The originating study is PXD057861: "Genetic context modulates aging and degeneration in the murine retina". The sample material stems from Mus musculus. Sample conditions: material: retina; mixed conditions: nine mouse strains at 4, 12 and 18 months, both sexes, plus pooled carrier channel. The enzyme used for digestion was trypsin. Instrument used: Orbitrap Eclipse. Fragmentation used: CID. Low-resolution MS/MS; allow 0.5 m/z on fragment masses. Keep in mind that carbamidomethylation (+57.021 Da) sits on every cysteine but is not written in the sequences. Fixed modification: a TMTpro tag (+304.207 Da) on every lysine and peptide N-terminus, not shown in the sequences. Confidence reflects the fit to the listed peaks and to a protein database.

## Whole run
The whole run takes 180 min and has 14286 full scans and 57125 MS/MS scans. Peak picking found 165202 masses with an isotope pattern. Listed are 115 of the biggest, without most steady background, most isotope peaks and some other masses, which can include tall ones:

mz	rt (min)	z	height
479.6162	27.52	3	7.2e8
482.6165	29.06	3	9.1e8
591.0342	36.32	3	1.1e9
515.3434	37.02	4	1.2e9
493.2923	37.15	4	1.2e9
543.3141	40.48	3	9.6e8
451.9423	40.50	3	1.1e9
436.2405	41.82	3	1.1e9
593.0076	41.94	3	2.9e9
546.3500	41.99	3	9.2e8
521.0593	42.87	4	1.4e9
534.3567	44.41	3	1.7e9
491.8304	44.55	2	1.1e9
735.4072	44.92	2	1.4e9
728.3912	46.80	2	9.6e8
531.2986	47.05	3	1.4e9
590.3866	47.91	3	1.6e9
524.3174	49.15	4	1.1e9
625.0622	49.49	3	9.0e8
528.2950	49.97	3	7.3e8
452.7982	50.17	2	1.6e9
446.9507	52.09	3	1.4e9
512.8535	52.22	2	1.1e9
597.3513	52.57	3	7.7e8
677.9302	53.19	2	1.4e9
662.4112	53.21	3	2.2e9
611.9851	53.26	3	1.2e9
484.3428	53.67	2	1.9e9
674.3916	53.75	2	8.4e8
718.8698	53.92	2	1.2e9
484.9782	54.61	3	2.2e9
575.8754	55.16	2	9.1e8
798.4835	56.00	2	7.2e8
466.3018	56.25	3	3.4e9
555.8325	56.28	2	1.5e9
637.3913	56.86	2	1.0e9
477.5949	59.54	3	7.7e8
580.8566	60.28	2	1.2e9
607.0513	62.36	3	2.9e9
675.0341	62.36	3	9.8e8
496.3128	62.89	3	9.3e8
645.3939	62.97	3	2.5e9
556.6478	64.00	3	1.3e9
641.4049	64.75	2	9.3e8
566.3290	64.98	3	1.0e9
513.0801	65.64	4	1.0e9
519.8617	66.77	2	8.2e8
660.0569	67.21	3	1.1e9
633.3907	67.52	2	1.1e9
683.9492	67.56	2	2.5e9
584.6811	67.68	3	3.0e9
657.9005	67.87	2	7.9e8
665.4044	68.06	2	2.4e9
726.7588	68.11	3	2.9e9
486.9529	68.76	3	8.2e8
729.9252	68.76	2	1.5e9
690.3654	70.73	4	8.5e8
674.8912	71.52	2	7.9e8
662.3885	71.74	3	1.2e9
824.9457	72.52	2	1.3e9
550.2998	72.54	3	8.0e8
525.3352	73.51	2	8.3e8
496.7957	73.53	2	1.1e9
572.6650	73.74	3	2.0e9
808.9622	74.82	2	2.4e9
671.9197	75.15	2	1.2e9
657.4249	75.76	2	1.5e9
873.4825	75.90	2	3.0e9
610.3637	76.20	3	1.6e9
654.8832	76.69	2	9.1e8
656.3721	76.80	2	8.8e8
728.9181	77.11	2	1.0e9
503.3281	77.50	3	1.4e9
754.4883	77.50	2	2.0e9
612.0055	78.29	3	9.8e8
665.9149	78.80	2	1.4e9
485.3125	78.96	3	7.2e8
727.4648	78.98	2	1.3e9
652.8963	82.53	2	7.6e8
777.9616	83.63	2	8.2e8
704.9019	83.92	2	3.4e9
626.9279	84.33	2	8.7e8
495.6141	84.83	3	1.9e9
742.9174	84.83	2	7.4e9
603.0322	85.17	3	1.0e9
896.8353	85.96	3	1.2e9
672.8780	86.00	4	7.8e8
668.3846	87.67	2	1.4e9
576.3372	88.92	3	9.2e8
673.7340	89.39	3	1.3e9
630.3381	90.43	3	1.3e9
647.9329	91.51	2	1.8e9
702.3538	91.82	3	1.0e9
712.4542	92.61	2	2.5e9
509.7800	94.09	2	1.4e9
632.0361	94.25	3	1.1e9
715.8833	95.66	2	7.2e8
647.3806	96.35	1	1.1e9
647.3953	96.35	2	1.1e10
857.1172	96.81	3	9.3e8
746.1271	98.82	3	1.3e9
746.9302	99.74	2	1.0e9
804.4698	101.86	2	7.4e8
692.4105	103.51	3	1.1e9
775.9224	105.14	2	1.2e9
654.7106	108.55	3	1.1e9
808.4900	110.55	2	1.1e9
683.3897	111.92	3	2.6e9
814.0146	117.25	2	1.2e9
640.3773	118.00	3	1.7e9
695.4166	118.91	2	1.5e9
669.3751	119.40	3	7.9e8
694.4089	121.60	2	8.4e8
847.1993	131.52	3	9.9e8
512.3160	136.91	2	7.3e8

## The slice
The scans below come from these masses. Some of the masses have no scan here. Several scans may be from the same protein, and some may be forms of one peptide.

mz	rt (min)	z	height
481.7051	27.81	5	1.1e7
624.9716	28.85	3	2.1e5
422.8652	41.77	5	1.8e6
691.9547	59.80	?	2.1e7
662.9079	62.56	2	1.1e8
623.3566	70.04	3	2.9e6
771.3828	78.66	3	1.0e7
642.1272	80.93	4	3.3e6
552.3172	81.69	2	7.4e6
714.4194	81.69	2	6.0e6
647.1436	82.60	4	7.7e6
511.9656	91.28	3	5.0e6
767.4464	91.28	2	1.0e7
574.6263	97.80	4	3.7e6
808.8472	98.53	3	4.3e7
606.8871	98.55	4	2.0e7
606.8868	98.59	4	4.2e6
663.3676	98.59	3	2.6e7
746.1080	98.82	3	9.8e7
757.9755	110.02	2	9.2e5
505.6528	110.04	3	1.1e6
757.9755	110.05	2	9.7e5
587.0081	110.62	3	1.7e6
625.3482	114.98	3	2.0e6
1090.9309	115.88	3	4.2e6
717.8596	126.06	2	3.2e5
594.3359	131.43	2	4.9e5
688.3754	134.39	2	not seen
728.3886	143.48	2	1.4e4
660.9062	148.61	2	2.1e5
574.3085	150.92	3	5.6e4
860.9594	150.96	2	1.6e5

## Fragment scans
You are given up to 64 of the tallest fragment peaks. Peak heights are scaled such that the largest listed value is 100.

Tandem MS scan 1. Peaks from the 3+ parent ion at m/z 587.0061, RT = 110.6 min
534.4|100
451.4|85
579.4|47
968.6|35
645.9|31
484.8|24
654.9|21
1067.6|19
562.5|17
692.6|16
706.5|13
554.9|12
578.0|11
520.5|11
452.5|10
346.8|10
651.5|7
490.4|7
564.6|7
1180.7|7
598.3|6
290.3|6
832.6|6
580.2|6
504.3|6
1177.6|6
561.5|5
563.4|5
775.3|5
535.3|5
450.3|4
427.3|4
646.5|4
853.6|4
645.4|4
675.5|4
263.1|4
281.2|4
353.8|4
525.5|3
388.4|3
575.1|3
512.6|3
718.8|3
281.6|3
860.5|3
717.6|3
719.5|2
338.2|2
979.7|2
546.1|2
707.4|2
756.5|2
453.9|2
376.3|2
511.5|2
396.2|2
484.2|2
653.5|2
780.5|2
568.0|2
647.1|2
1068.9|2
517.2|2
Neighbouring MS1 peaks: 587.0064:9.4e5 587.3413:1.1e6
Peak annotations: 451.4 [y1 +K], 579.4 [y2 +Q], 290.3 [y2^2], 346.8 [y3^2 +L], 453.9 [y5^2 +DV], 376.3 [b1 +A], 520.5 [b3 +SG], 706.5 [b4 +W], 853.6 [b5 +F], 427.3 [b5^2], 968.6 [b6 +D], 484.8 [b6^2], 1067.6 [b7 +V], 534.4 [b7^2], 1180.7 [b8 +L], 654.9 [b9^2 +Q], 561.5 [y2-H2O], 562.5 [y2-NH3], 675.5 [y3-NH3], 645.9 [b9-H2O^2], 692.6 [y9^2 or y3], 452.5 [y1 isotope], 563.4 [y2-NH3 isotope], 580.2 [y2 isotope], 707.4 [b4 isotope]
Proposed peptide: ASGWFDVLQK
Confidence: confident

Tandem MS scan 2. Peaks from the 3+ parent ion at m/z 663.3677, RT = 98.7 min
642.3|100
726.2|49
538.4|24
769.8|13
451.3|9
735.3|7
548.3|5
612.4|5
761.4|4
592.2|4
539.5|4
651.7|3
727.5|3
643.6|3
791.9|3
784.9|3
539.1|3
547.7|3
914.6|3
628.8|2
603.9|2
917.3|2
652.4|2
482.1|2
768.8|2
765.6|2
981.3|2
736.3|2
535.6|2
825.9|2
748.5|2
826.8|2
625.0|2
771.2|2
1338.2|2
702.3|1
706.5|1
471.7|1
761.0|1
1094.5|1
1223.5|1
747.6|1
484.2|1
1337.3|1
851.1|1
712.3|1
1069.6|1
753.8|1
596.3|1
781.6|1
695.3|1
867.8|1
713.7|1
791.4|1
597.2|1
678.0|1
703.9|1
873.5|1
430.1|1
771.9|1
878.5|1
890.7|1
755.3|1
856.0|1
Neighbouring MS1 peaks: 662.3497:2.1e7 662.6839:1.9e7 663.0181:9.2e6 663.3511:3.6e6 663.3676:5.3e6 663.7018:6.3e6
Peak annotations: 451.3 [y1 +K], 538.4 [y2 +S], 651.7 [y3 +I], 547.7 [b7^2], 726.2 [b10^2 +ENI], 769.8 [b11^2 +S]
Proposed peptide: LSEMTDLENISK
Confidence: probable

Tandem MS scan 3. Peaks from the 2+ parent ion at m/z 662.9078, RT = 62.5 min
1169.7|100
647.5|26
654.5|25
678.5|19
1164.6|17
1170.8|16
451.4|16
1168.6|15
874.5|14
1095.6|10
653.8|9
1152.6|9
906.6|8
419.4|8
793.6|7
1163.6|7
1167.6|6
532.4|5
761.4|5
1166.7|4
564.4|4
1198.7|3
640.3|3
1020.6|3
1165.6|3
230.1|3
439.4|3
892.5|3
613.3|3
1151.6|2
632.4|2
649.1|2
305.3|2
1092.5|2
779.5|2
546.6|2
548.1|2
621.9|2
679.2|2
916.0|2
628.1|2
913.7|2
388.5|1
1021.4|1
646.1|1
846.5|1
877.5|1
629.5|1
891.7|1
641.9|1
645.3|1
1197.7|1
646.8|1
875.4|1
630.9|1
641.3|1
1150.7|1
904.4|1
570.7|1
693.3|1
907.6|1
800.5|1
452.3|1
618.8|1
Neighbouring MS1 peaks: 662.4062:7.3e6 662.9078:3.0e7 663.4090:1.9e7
Peak annotations: 451.4 [y1 +K], 564.4 [y2 +L], 793.6 [y5 +GDG], 906.6 [y6 +L], 419.4 [b1 +N], 532.4 [b2 +L], 761.4 [b5 +GDG], 874.5 [b6 +L], 653.8 [parent-H2O^2], 452.3 [y1 isotope], 875.4 [b6 isotope], 907.6 [y6 isotope]
Proposed peptide: NLGDGLK
Confidence: likely
Alternative assignments: NLDGGLK [unlikely]
Two adjacent residues could be the other way round.

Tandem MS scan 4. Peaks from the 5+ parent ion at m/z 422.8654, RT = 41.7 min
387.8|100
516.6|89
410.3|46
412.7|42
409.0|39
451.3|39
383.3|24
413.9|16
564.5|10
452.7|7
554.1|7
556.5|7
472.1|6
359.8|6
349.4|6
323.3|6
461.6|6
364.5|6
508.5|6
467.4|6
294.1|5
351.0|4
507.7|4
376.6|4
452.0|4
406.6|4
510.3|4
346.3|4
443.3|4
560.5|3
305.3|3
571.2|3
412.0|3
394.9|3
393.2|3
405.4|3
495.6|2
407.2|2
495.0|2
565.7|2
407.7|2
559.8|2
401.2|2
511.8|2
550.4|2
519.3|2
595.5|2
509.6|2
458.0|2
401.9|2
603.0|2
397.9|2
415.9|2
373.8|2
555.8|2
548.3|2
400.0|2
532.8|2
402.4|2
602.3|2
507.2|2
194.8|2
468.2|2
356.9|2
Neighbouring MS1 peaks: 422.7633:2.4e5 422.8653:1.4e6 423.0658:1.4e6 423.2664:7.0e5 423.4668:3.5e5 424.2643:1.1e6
Peak annotations: none made
Proposed peptide: none found

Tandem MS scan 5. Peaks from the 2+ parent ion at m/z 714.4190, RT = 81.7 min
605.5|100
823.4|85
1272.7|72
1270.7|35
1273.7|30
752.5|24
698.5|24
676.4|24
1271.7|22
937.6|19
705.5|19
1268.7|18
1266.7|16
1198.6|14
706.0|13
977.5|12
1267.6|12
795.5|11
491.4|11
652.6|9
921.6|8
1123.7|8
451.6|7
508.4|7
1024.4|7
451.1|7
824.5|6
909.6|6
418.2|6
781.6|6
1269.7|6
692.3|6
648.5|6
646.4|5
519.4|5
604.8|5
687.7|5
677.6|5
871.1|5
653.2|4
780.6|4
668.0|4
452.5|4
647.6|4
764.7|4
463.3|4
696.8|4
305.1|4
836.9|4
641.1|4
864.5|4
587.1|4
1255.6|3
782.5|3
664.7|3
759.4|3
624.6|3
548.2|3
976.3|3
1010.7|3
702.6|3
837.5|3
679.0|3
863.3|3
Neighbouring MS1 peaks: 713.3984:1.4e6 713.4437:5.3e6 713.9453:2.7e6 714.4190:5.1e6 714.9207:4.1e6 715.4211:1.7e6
Peak annotations: 508.4 [y2 +GK], 752.5 [y4 +FP], 937.6 [y6 +NA], 491.4 [b1 +W], 676.4 [b3 +NA], 977.5 [b6 +FPG], 463.3 [a1], 648.5 [a3], 795.5 [a4], 605.5 [y3 or b2], 823.4 [y5 or b4], 705.5 [parent-H2O^2]
Proposed peptide: WNAFPGK
Confidence: confident

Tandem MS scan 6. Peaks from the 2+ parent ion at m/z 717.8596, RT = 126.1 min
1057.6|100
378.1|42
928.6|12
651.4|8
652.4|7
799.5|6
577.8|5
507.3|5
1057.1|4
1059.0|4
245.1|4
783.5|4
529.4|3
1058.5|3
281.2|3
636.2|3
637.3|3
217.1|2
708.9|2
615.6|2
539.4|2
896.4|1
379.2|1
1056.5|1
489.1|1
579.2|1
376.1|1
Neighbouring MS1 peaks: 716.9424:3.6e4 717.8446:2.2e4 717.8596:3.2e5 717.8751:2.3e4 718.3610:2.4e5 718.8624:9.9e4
Peak annotations: 378.1 [y3 +VME], 507.3 [y4 +E], 636.2 [y5 +E], 799.5 [b6], 928.6 [b7 +E], 1057.6 [b8 +E], 708.9 [parent-H2O^2], 379.2 [y3 isotope], 1058.5 [b8 isotope]
Proposed peptide: AGPTPAEEVME
Confidence: likely

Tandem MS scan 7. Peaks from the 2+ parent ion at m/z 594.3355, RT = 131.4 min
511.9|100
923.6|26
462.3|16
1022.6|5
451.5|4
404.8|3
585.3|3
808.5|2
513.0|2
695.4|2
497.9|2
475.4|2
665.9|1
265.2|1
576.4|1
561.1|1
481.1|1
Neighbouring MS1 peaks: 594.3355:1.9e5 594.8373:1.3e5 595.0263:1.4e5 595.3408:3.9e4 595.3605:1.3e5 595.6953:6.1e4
Peak annotations: 265.2 [y2 +VF], 695.4 [b3 +LYN], 808.5 [b4 +L], 923.6 [b5 +D], 1022.6 [b6 +V], 585.3 [parent-H2O^2]
Proposed peptide: LYNLDVF
Confidence: confident

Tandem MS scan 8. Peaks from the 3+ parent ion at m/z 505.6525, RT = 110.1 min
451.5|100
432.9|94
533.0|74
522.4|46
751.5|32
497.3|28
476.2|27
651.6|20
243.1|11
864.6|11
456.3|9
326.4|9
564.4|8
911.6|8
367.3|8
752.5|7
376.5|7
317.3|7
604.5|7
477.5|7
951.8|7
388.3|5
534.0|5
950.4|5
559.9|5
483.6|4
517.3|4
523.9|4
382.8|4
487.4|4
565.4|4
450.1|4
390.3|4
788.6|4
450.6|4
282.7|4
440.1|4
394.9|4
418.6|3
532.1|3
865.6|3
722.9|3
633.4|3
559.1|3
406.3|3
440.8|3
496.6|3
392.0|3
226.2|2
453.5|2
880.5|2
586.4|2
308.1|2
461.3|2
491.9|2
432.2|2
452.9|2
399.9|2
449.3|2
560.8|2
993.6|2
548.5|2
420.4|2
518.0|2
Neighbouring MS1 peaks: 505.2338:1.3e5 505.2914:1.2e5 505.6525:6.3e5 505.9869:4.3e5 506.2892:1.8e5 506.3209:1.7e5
Peak annotations: 451.5 [y1 +K], 522.4 [y2 +A], 651.6 [y3 +E], 326.4 [y3^2], 382.8 [y4^2 +L], 911.6 [y5 +F], 456.3 [y5^2], 517.3 [b2 +LV], 604.5 [b3 +S], 751.5 [b4 +F], 376.5 [b4^2], 864.6 [b5 +L], 432.9 [b5^2], 993.6 [b6 +E], 497.3 [b6^2], 533.0 [b7^2 +A], 752.5 [b4 isotope], 865.6 [b5 isotope]
Proposed peptide: LVSFLEAK
Confidence: confident

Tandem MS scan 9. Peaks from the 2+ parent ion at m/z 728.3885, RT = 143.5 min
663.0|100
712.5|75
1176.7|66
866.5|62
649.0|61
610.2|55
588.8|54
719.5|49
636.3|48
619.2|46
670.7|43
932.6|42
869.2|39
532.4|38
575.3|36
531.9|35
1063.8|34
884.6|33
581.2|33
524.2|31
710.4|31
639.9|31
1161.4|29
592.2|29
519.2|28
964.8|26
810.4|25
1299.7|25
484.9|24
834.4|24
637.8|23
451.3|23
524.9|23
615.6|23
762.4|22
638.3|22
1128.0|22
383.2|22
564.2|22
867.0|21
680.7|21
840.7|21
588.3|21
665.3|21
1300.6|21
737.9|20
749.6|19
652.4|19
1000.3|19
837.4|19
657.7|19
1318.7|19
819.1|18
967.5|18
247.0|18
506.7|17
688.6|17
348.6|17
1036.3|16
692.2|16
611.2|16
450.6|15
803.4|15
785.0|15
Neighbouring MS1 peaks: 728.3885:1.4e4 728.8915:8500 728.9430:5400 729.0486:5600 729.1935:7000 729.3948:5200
Peak annotations: 524.2 [y4], 762.4 [b5], 932.6 [b7 +GL], 1063.8 [b8 +M], 1176.7 [b9 +L], 719.5 [parent-H2O^2]
Proposed peptide: AMAALGLMLTC
Confidence: confident

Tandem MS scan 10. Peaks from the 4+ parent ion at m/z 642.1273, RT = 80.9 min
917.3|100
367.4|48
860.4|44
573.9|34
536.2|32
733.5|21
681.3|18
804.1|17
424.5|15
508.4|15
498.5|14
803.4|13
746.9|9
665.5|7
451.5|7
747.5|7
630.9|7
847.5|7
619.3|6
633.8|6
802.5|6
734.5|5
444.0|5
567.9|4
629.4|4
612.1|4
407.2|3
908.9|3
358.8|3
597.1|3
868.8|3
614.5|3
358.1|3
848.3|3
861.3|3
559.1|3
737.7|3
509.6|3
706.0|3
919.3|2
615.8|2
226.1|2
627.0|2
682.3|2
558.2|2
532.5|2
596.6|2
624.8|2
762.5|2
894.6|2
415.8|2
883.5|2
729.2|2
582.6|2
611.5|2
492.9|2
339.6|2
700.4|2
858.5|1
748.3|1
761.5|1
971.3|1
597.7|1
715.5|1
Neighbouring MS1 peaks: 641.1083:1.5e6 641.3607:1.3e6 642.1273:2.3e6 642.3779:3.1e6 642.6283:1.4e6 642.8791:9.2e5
Peak annotations: 451.5 [y1 +K], 508.4 [y2 +G], 733.5 [y4 +PQ], 367.4 [y4^2], 847.5 [y5 +N], 424.5 [y5^2], 665.5 [b7^2], 746.9 [b8^2 +Y], 803.4 [b9^2 +L], 860.4 [b10^2 +I], 917.3 [b11^2 +N], 509.6 [y2 isotope], 734.5 [y4 isotope], 848.3 [y5 isotope]
Proposed peptide: SAGKYDVYLINPQGK
Confidence: confident

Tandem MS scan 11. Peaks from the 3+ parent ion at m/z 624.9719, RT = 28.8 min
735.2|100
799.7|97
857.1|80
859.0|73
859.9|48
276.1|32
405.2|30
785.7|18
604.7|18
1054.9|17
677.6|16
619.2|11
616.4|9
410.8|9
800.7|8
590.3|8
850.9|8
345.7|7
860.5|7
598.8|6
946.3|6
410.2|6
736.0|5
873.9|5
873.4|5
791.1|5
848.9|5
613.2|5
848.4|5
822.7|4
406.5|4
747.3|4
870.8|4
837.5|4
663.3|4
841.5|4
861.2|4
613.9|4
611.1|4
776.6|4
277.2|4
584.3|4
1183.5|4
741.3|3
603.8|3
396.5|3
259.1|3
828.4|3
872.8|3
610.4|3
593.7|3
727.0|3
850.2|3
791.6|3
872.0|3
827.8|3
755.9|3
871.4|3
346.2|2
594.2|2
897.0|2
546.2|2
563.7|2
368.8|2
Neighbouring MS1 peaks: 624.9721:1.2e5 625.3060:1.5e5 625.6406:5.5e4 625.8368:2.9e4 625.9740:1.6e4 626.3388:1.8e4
Peak annotations: 276.1 [y2 +TR], 405.2 [y3 +E], 747.3 [y6 +QVD], 1183.5 [y10], 563.7 [b7^2], 677.6 [b9^2 +QV], 735.2 [b10^2 +D], 799.7 [b11^2 +E], 259.1 [y2-NH3]
Proposed peptide: NRDEGSYQVDETR
Confidence: confident

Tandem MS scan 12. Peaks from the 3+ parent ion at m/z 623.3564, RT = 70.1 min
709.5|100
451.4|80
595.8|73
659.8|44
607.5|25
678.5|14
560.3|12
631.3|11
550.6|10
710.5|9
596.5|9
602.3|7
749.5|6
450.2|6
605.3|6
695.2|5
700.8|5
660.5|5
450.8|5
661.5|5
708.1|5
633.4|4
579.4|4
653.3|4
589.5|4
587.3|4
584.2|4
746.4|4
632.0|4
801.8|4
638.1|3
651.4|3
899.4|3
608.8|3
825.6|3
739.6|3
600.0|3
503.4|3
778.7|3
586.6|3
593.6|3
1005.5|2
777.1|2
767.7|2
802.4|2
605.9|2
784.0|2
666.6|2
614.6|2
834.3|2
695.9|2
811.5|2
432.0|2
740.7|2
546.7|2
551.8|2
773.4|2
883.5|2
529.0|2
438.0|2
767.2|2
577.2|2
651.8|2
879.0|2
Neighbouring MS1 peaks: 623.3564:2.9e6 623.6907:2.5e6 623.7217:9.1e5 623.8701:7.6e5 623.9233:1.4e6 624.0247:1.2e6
Peak annotations: 451.4 [y1 +K], 550.6 [y2 +V], 607.5 [y3 +G], 678.5 [y4 +A], 749.5 [y5 +A], 746.4 [b4], 1005.5 [b6 +MQ], 560.3 [b7^2 +N], 595.8 [b8^2 +A], 631.3 [b9^2 +A], 659.8 [b10^2 +G], 709.5 [b11^2 +V], 551.8 [y2 isotope]
Proposed peptide: QLAEMQNAAGVK
Confidence: confident

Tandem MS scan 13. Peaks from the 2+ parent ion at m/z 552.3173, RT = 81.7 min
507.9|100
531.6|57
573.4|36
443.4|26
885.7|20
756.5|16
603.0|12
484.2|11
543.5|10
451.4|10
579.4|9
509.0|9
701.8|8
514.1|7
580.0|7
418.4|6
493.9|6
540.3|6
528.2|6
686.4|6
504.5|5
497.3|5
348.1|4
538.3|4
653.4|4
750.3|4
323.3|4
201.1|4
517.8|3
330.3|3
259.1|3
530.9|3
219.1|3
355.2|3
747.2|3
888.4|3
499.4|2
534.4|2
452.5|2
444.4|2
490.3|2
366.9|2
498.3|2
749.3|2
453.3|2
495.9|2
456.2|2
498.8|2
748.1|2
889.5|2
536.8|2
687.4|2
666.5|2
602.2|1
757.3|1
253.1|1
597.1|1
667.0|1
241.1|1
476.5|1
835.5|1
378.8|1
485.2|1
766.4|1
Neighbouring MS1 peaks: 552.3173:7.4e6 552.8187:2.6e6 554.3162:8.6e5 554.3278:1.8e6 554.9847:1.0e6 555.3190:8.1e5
Peak annotations: 219.1 [y2 +EA], 348.1 [y3 +E], 573.4 [y5 +PQ], 686.4 [y6 +L], 418.4 [b1 +L], 531.6 [b2 +L], 756.5 [b4 +PQ], 885.7 [b5 +E], 201.1 [y2-H2O], 330.3 [y3-H2O], 543.5 [parent-H2O^2], 687.4 [y6 isotope]
Proposed peptide: LLPQEEA
Confidence: confident

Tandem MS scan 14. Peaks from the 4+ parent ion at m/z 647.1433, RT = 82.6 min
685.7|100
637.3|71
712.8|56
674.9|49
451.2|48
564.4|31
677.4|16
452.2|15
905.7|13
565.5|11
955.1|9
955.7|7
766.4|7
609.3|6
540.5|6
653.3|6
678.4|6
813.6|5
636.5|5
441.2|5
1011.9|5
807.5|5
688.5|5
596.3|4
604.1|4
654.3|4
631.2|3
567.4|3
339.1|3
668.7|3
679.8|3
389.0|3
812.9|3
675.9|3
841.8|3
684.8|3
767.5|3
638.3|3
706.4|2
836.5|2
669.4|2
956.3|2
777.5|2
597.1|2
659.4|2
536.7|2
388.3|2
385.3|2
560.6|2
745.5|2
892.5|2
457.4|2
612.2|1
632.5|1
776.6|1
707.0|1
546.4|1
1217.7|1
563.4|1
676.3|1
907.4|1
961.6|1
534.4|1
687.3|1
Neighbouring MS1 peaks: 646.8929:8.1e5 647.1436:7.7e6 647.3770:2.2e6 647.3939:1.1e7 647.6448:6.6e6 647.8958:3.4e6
Peak annotations: 451.2 [y1 +K], 564.4 [y2 +L], 677.4 [y3 +L], 339.1 [y3^2], 836.5 [b5], 685.7 [b7^2 +TK], 777.5 [b9^2 +PS], 812.9 [b10^2 +A], 905.7 [b12^2 +GQ], 955.1 [b13^2 +V], 452.2 [y1 isotope], 565.5 [y2 isotope], 678.4 [y3 isotope]
Proposed peptide: MITGETKPSAGQVLLK
Confidence: confident

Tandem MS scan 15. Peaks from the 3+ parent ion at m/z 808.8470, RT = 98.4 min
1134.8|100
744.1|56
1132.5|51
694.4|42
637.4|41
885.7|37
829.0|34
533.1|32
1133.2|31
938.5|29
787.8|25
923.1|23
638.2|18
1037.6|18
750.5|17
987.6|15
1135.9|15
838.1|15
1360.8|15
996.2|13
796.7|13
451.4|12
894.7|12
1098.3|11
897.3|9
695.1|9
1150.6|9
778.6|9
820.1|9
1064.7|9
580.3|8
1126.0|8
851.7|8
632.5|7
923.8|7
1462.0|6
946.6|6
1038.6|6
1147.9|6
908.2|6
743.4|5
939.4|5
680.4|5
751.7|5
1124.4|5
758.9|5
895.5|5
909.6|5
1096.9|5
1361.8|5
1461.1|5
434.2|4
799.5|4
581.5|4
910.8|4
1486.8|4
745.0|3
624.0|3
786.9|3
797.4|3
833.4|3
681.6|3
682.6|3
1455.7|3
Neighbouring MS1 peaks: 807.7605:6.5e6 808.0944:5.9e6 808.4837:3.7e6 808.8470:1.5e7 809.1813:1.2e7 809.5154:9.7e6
Peak annotations: 451.4 [y1 +K], 580.3 [y2 +E], 637.4 [y3 +G], 750.5 [y4 +L], 851.7 [y5 +T], 938.5 [y6 +S], 1037.6 [y7 +V], 1150.6 [y8 +L], 1360.8 [y10 +PL], 897.3 [y11^2 +K], 946.6 [y12^2 +V], 996.2 [y13^2 +V], 434.2 [b1 +E], 1064.7 [b4 +VVK], 533.1 [b4^2], 638.2 [b6^2 +PL], 694.4 [b7^2 +L], 744.1 [b8^2 +V], 787.8 [b9^2 +S], 838.1 [b10^2 +T], 894.7 [b11^2 +L], 923.1 [b12^2 +G], 778.6 [b9-H2O^2], 829.0 [b10-H2O^2], 885.7 [b11-H2O^2], 939.4 [y6 isotope], 1038.6 [y7 isotope], 1361.8 [y10 isotope]
Proposed peptide: EVVKPLLVSTLGEK
Confidence: confident

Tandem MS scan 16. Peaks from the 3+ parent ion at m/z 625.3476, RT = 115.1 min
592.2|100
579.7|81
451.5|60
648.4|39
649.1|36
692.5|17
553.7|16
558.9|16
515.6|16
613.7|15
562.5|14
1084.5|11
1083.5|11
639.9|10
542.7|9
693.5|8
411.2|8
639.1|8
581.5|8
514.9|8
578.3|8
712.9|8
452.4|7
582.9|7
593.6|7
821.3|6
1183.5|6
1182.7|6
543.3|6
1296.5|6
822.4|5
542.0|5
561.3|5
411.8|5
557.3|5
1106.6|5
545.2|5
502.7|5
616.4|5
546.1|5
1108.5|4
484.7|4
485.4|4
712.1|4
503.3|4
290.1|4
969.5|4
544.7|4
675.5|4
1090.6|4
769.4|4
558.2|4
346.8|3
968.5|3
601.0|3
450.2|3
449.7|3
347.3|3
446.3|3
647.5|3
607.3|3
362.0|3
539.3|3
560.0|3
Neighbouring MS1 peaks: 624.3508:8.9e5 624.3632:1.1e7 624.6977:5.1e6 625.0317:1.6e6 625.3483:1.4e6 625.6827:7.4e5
Compared with scan 1, the neutral mass is about 115.02 Da heavier. The peaks in common include scan 1's y1 and y3^2. Moved by the same mass, divided by the ion's charge: scan 1's b5 to 968.5 (b6 here), b6 to 1083.5 (b7 here), b6^2 to 542.7 (b7^2 here), b7 to 1182.7 (b8 here), b7^2 to 592.2 (b8^2 here).
Peak annotations: 451.5 [y1 +K], 692.5 [y3 +LQ], 346.8 [y3^2], 649.1 [y8^2], 578.3 [b3 +DAS], 411.2 [b5^2 +GW], 968.5 [b6 +F], 1083.5 [b7 +D], 542.7 [b7^2], 1182.7 [b8 +V], 592.2 [b8^2], 648.4 [b9^2 +L], 607.3 [a4], 452.4 [y1 isotope], 693.5 [y3 isotope]
Proposed peptide: DASGWFDVLQK
Confidence: confident

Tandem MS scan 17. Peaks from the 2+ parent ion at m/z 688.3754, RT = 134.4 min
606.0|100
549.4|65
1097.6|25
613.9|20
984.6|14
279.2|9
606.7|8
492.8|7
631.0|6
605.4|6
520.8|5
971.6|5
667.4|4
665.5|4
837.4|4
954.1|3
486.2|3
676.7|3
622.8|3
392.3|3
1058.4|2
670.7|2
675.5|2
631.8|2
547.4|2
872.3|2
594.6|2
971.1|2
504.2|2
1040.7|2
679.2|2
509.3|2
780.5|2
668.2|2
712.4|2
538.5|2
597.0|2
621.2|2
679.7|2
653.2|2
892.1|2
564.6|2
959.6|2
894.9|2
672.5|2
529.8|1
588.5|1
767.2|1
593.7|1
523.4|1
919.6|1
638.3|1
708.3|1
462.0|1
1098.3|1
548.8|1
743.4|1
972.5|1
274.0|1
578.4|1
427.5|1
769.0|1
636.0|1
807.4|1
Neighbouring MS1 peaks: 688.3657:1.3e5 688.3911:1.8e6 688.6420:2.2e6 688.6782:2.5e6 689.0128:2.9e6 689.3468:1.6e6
Peak annotations: 279.2 [y2 +LF], 392.3 [y3 +I], 665.5 [b4], 837.4 [b6 +DG], 984.6 [b7 +F], 1097.6 [b8 +I]
Proposed peptide: TTSADGFILF
Confidence: probable

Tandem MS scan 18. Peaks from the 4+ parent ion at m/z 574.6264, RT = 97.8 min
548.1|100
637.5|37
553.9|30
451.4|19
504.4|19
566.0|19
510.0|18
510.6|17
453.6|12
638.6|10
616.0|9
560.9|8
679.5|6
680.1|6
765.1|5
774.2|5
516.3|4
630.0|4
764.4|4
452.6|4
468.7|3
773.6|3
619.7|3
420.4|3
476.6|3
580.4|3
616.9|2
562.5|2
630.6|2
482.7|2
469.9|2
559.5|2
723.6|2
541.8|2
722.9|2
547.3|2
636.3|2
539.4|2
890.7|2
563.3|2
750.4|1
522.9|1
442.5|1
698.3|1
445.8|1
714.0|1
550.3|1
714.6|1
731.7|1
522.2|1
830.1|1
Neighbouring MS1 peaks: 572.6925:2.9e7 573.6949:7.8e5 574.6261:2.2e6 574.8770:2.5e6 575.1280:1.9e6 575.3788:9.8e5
Compared with scan 15, the neutral mass is about 129.04 Da lighter. Shared peaks include that scan's y1, y2 and y3. Shifted by that mass, divided by the ion's charge: scan 15's b7^2 to 630.0 (b6^2 here), b8^2 to 679.5 (b7^2 here), b10^2 to 773.6 (b9^2 here).
Peak annotations: 451.4 [y1 +K], 580.4 [y2 +E], 637.5 [y3 +G], 630.0 [b6^2], 679.5 [b7^2 +V], 773.6 [b9^2 +ST], 510.6 [y7-H2O^2 or y7-NH3^2], 452.6 [y1 isotope], 638.6 [y3 isotope]
Proposed peptide: VVKPLLVSTLGEK
Confidence: confident

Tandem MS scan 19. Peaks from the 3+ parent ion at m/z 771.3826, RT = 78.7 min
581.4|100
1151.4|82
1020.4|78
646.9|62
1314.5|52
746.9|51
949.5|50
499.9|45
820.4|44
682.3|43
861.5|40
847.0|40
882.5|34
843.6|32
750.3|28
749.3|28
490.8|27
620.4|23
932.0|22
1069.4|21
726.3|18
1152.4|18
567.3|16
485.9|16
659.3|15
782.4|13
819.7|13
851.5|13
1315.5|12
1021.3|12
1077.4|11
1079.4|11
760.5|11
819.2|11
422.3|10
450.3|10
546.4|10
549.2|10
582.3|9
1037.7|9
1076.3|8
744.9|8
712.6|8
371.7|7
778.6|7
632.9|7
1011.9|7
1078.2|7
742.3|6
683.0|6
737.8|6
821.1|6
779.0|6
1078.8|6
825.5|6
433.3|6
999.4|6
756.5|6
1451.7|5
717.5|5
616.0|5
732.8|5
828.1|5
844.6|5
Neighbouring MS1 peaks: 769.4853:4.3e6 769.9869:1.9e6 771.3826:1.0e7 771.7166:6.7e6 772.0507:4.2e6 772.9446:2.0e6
Peak annotations: 450.3 [y3 +CDR], 549.2 [y4 +V], 620.4 [y5 +A], 749.3 [y6 +E], 820.4 [y7 +A], 949.5 [y8 +E], 1020.4 [y9 +A], 1151.4 [y10 +M], 1314.5 [y11 +Y], 1451.7 [y12 +H], 726.3 [y12^2], 433.3 [b2 +GA], 546.4 [b3 +L], 659.3 [b4 +L], 760.5 [b5 +T], 861.5 [b6 +T], 499.9 [b7^2 +H], 581.4 [b8^2 +Y], 646.9 [b9^2 +M], 682.3 [b10^2 +A], 746.9 [b11^2 +E], 782.4 [b12^2 +A], 847.0 [b13^2 +E], 882.5 [b14^2 +A], 932.0 [b15^2 +V], 1011.9 [b16^2 +C], 1069.4 [b17^2 +D], 567.3 [y10-H2O^2], 717.5 [y12-H2O^2], 843.6 [b6-H2O], 737.8 [b11-H2O^2], 844.6 [b6-H2O isotope], 1021.3 [y9 isotope], 1152.4 [y10 isotope], 1315.5 [y11 isotope]
Proposed peptide: GALLTTHYMAEAEAVCDR
Confidence: confident

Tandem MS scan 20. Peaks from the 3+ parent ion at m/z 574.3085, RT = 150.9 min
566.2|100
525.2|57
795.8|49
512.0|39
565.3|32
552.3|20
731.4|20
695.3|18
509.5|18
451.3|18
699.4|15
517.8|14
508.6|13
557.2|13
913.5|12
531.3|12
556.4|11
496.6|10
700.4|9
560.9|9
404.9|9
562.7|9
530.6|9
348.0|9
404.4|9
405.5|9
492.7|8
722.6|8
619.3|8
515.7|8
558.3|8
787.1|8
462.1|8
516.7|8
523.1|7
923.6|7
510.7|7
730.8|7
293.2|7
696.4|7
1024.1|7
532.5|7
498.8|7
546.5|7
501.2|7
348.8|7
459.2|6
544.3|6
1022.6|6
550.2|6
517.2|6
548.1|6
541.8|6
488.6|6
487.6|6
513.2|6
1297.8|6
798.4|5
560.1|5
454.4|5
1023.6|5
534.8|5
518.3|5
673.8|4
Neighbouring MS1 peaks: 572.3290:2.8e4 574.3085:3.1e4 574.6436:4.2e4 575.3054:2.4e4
Compared with scan 7, the neutral mass is about 533.25 Da heavier. Recurring here: scan 7's b3, b5 and b6. Shifted by that mass: scan 7's y2 to 798.4 (y6 here).
Peak annotations: 552.3 [y4], 699.4 [y5 +F], 798.4 [y6 +V], 913.5 [y7 +D], 695.3 [b3 +LYN], 404.9 [b4^2 +L], 923.6 [b5 +D], 1022.6 [b6 +V], 512.0 [b6^2], 1297.8 [b8 +FQ], 730.8 [b9^2 +Y], 795.8 [b10^2 +E], 696.4 [b3 isotope], 1023.6 [b6 isotope]
Proposed peptide: LYNLDVFQYEL
Confidence: probable

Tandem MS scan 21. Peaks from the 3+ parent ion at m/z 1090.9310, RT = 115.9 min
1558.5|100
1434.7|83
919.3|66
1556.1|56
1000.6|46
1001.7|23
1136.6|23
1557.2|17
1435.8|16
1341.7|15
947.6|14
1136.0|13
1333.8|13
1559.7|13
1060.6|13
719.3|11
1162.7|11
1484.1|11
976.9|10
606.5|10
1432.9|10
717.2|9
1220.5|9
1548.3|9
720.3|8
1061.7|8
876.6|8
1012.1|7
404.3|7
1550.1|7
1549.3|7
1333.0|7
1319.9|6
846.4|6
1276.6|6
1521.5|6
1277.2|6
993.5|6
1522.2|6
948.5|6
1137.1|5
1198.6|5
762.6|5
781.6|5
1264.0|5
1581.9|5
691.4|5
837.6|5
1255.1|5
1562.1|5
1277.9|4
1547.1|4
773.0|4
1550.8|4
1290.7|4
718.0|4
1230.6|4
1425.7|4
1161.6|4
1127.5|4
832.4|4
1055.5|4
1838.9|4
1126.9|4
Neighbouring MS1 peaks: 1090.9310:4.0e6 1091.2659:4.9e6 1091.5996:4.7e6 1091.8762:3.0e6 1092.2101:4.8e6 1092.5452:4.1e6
Peak annotations: 606.5 [y5], 719.3 [y6 +I], 832.4 [y7 +I], 1000.6 [y9 +PA], 1432.9 [y10 +K], 717.2 [y10^2], 781.6 [y11^2 +E], 919.3 [y13^2 +FQ], 976.9 [y14^2 +D], 1012.1 [y15^2 +A], 1055.5 [y16^2 +S], 1162.7 [y18^2 +LT], 1290.7 [y21^2 +ANA], 404.3 [b1 +V], 691.4 [b3 +WT], 762.6 [b4 +A], 876.6 [b5 +N], 947.6 [b6 +A], 1060.6 [b7 +L], 1161.6 [b8 +T], 1319.9 [b10 +SA], 1581.9 [b12 +DF], 1838.9 [b14 +QE], 1136.6 [b15^2 +K], 1220.5 [b17^2 +PA], 1277.2 [b18^2 +I], 1230.6 [b9-H2O], 1434.7 [y23^2 or b11], 948.5 [b6 isotope], 1001.7 [y9 isotope], 1061.7 [b7 isotope]
Proposed peptide: VWTANALTSADFQEKPAIIASCLR
Confidence: confident

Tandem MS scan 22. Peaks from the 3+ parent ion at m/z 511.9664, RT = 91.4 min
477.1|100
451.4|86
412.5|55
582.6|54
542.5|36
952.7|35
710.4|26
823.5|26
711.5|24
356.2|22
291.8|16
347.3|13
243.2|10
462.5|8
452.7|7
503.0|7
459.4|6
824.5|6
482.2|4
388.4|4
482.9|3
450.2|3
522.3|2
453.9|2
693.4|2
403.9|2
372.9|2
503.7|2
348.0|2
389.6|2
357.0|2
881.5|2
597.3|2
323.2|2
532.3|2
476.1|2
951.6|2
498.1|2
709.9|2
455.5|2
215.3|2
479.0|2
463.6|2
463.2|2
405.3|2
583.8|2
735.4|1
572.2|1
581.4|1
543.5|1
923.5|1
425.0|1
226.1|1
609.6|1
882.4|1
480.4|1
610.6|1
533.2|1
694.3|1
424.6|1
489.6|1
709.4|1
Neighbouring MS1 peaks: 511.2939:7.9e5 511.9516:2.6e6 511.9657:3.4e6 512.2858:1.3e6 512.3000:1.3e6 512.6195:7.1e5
Peak annotations: 451.4 [y1 +K], 582.6 [y2 +M], 291.8 [y2^2], 710.4 [b3 +EYL], 823.5 [b4 +L], 412.5 [b4^2], 952.7 [b5 +E], 477.1 [b5^2], 542.5 [b6^2 +M], 356.2 [y3^2 or b3^2], 583.8 [y2 isotope]
Proposed peptide: EYLLEMK
Confidence: probable

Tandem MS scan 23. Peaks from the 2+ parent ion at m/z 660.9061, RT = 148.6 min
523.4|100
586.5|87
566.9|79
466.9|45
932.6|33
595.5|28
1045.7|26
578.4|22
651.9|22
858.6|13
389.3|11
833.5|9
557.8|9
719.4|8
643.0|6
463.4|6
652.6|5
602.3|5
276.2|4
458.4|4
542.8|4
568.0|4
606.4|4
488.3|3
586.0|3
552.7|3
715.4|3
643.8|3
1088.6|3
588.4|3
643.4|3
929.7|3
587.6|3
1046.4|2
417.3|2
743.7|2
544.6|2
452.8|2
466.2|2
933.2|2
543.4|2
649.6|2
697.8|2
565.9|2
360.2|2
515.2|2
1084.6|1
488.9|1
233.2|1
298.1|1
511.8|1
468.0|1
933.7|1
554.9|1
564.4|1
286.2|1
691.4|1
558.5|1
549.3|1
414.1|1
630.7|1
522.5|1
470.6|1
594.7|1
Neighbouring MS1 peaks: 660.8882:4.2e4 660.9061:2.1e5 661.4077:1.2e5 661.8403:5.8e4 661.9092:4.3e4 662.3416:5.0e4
Peak annotations: 276.2 [y3 +SGL], 389.3 [y4 +L], 488.3 [y5 +V], 602.3 [y6 +N], 715.4 [y7 +L], 929.7 [y9 +TL], 606.4 [b3 +STL], 719.4 [b4 +L], 833.5 [b5 +N], 932.6 [b6 +V], 1045.7 [b7 +L], 588.4 [b3-H2O], 578.4 [a3], 651.9 [parent-H2O^2]
Proposed peptide: STLLNVLSGL
Confidence: confident

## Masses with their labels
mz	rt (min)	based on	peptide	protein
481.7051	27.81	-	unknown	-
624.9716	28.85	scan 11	NRDEGSYQVDETR	Nrxn3
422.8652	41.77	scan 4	unknown	-
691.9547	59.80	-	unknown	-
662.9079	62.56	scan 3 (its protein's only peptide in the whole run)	NLGDGLK (uncertain)	Ccdc66, if the peptide is right (rests on one peptide)
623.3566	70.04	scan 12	QLAEMQNAAGVK	Nrxn3
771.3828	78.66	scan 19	GALLTTHYMAEAEAVCDR	Abca8a (or a close relative)
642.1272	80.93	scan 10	SAGKYDVYLINPQGK	Mecp2
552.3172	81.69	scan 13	LLPQEEA	Abca8a (or a close relative)
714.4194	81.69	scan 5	WNAFPGK	Gpm6b (or a close relative)
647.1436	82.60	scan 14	MITGETKPSAGQVLLK	Abca8a
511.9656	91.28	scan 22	EYLLEMK	Abca8a
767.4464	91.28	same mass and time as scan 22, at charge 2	EYLLEMK	Abca8a
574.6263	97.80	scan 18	VVKPLLVSTLGEK	Mecp2
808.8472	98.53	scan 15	EVVKPLLVSTLGEK	Mecp2
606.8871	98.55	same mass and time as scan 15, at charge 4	EVVKPLLVSTLGEK	Mecp2
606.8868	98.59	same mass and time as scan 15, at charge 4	EVVKPLLVSTLGEK	Mecp2
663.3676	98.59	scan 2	LSEMTDLENISK	Abca8a
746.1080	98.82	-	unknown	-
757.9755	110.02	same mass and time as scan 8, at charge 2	LVSFLEAK	Htt
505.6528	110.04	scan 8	LVSFLEAK	Htt
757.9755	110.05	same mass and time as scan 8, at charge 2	LVSFLEAK	Htt
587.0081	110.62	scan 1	ASGWFDVLQK	Htt
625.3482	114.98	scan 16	DASGWFDVLQK	Htt
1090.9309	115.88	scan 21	VWTANALTSADFQEKPAIIASCLR	Abca8a
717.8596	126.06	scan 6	AGPTPAEEVME (uncertain)	Sympk, if the peptide is right
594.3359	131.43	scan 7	LYNLDVF	Ganab
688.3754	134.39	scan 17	TTSADGFILF	Nrxn3
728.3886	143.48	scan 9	AMAALGLMLTC	Htt
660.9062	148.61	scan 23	STLLNVLSGL	Abca8a
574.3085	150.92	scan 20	LYNLDVFQYEL	Ganab
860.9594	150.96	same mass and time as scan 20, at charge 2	LYNLDVFQYEL	Ganab

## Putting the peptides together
- Scans 1, 8, 9 and 16: 4 peptides of Huntingtin (Htt, P42859). These scans cover residues 859-866, 1366-1376 and 2892-2902 of its 3119 residues.
- Scans 2, 13, 14, 19, 21, 22 and 23: 7 peptides of ABC-type organic anion transporter ABCA8A (Abca8a, Q8K442). These scans cover residues 521-530, 545-556, 1262-1285, 1334-1349, 1469-1486, 1511-1517 and 1614-1620 of its 1620 residues. 2 of the peptides could also come from a close relative.
- Scans 7 and 20: 2 peptides of Neutral alpha-glucosidase AB (Ganab, Q8BHN3). These scans cover residues 279-289 of its 944 residues.
- Scans 10, 15 and 18: 3 peptides of Methyl-CpG-binding protein 2 (Mecp2, Q9Z2D6). These scans cover residues 116-130 and 318-331 of its 484 residues.
- Scans 11, 12 and 17: 3 peptides of Neurexin-3 (Nrxn3, Q6P9K9). These scans cover residues 625-636, 901-910 and 1522-1534 of its 1571 residues.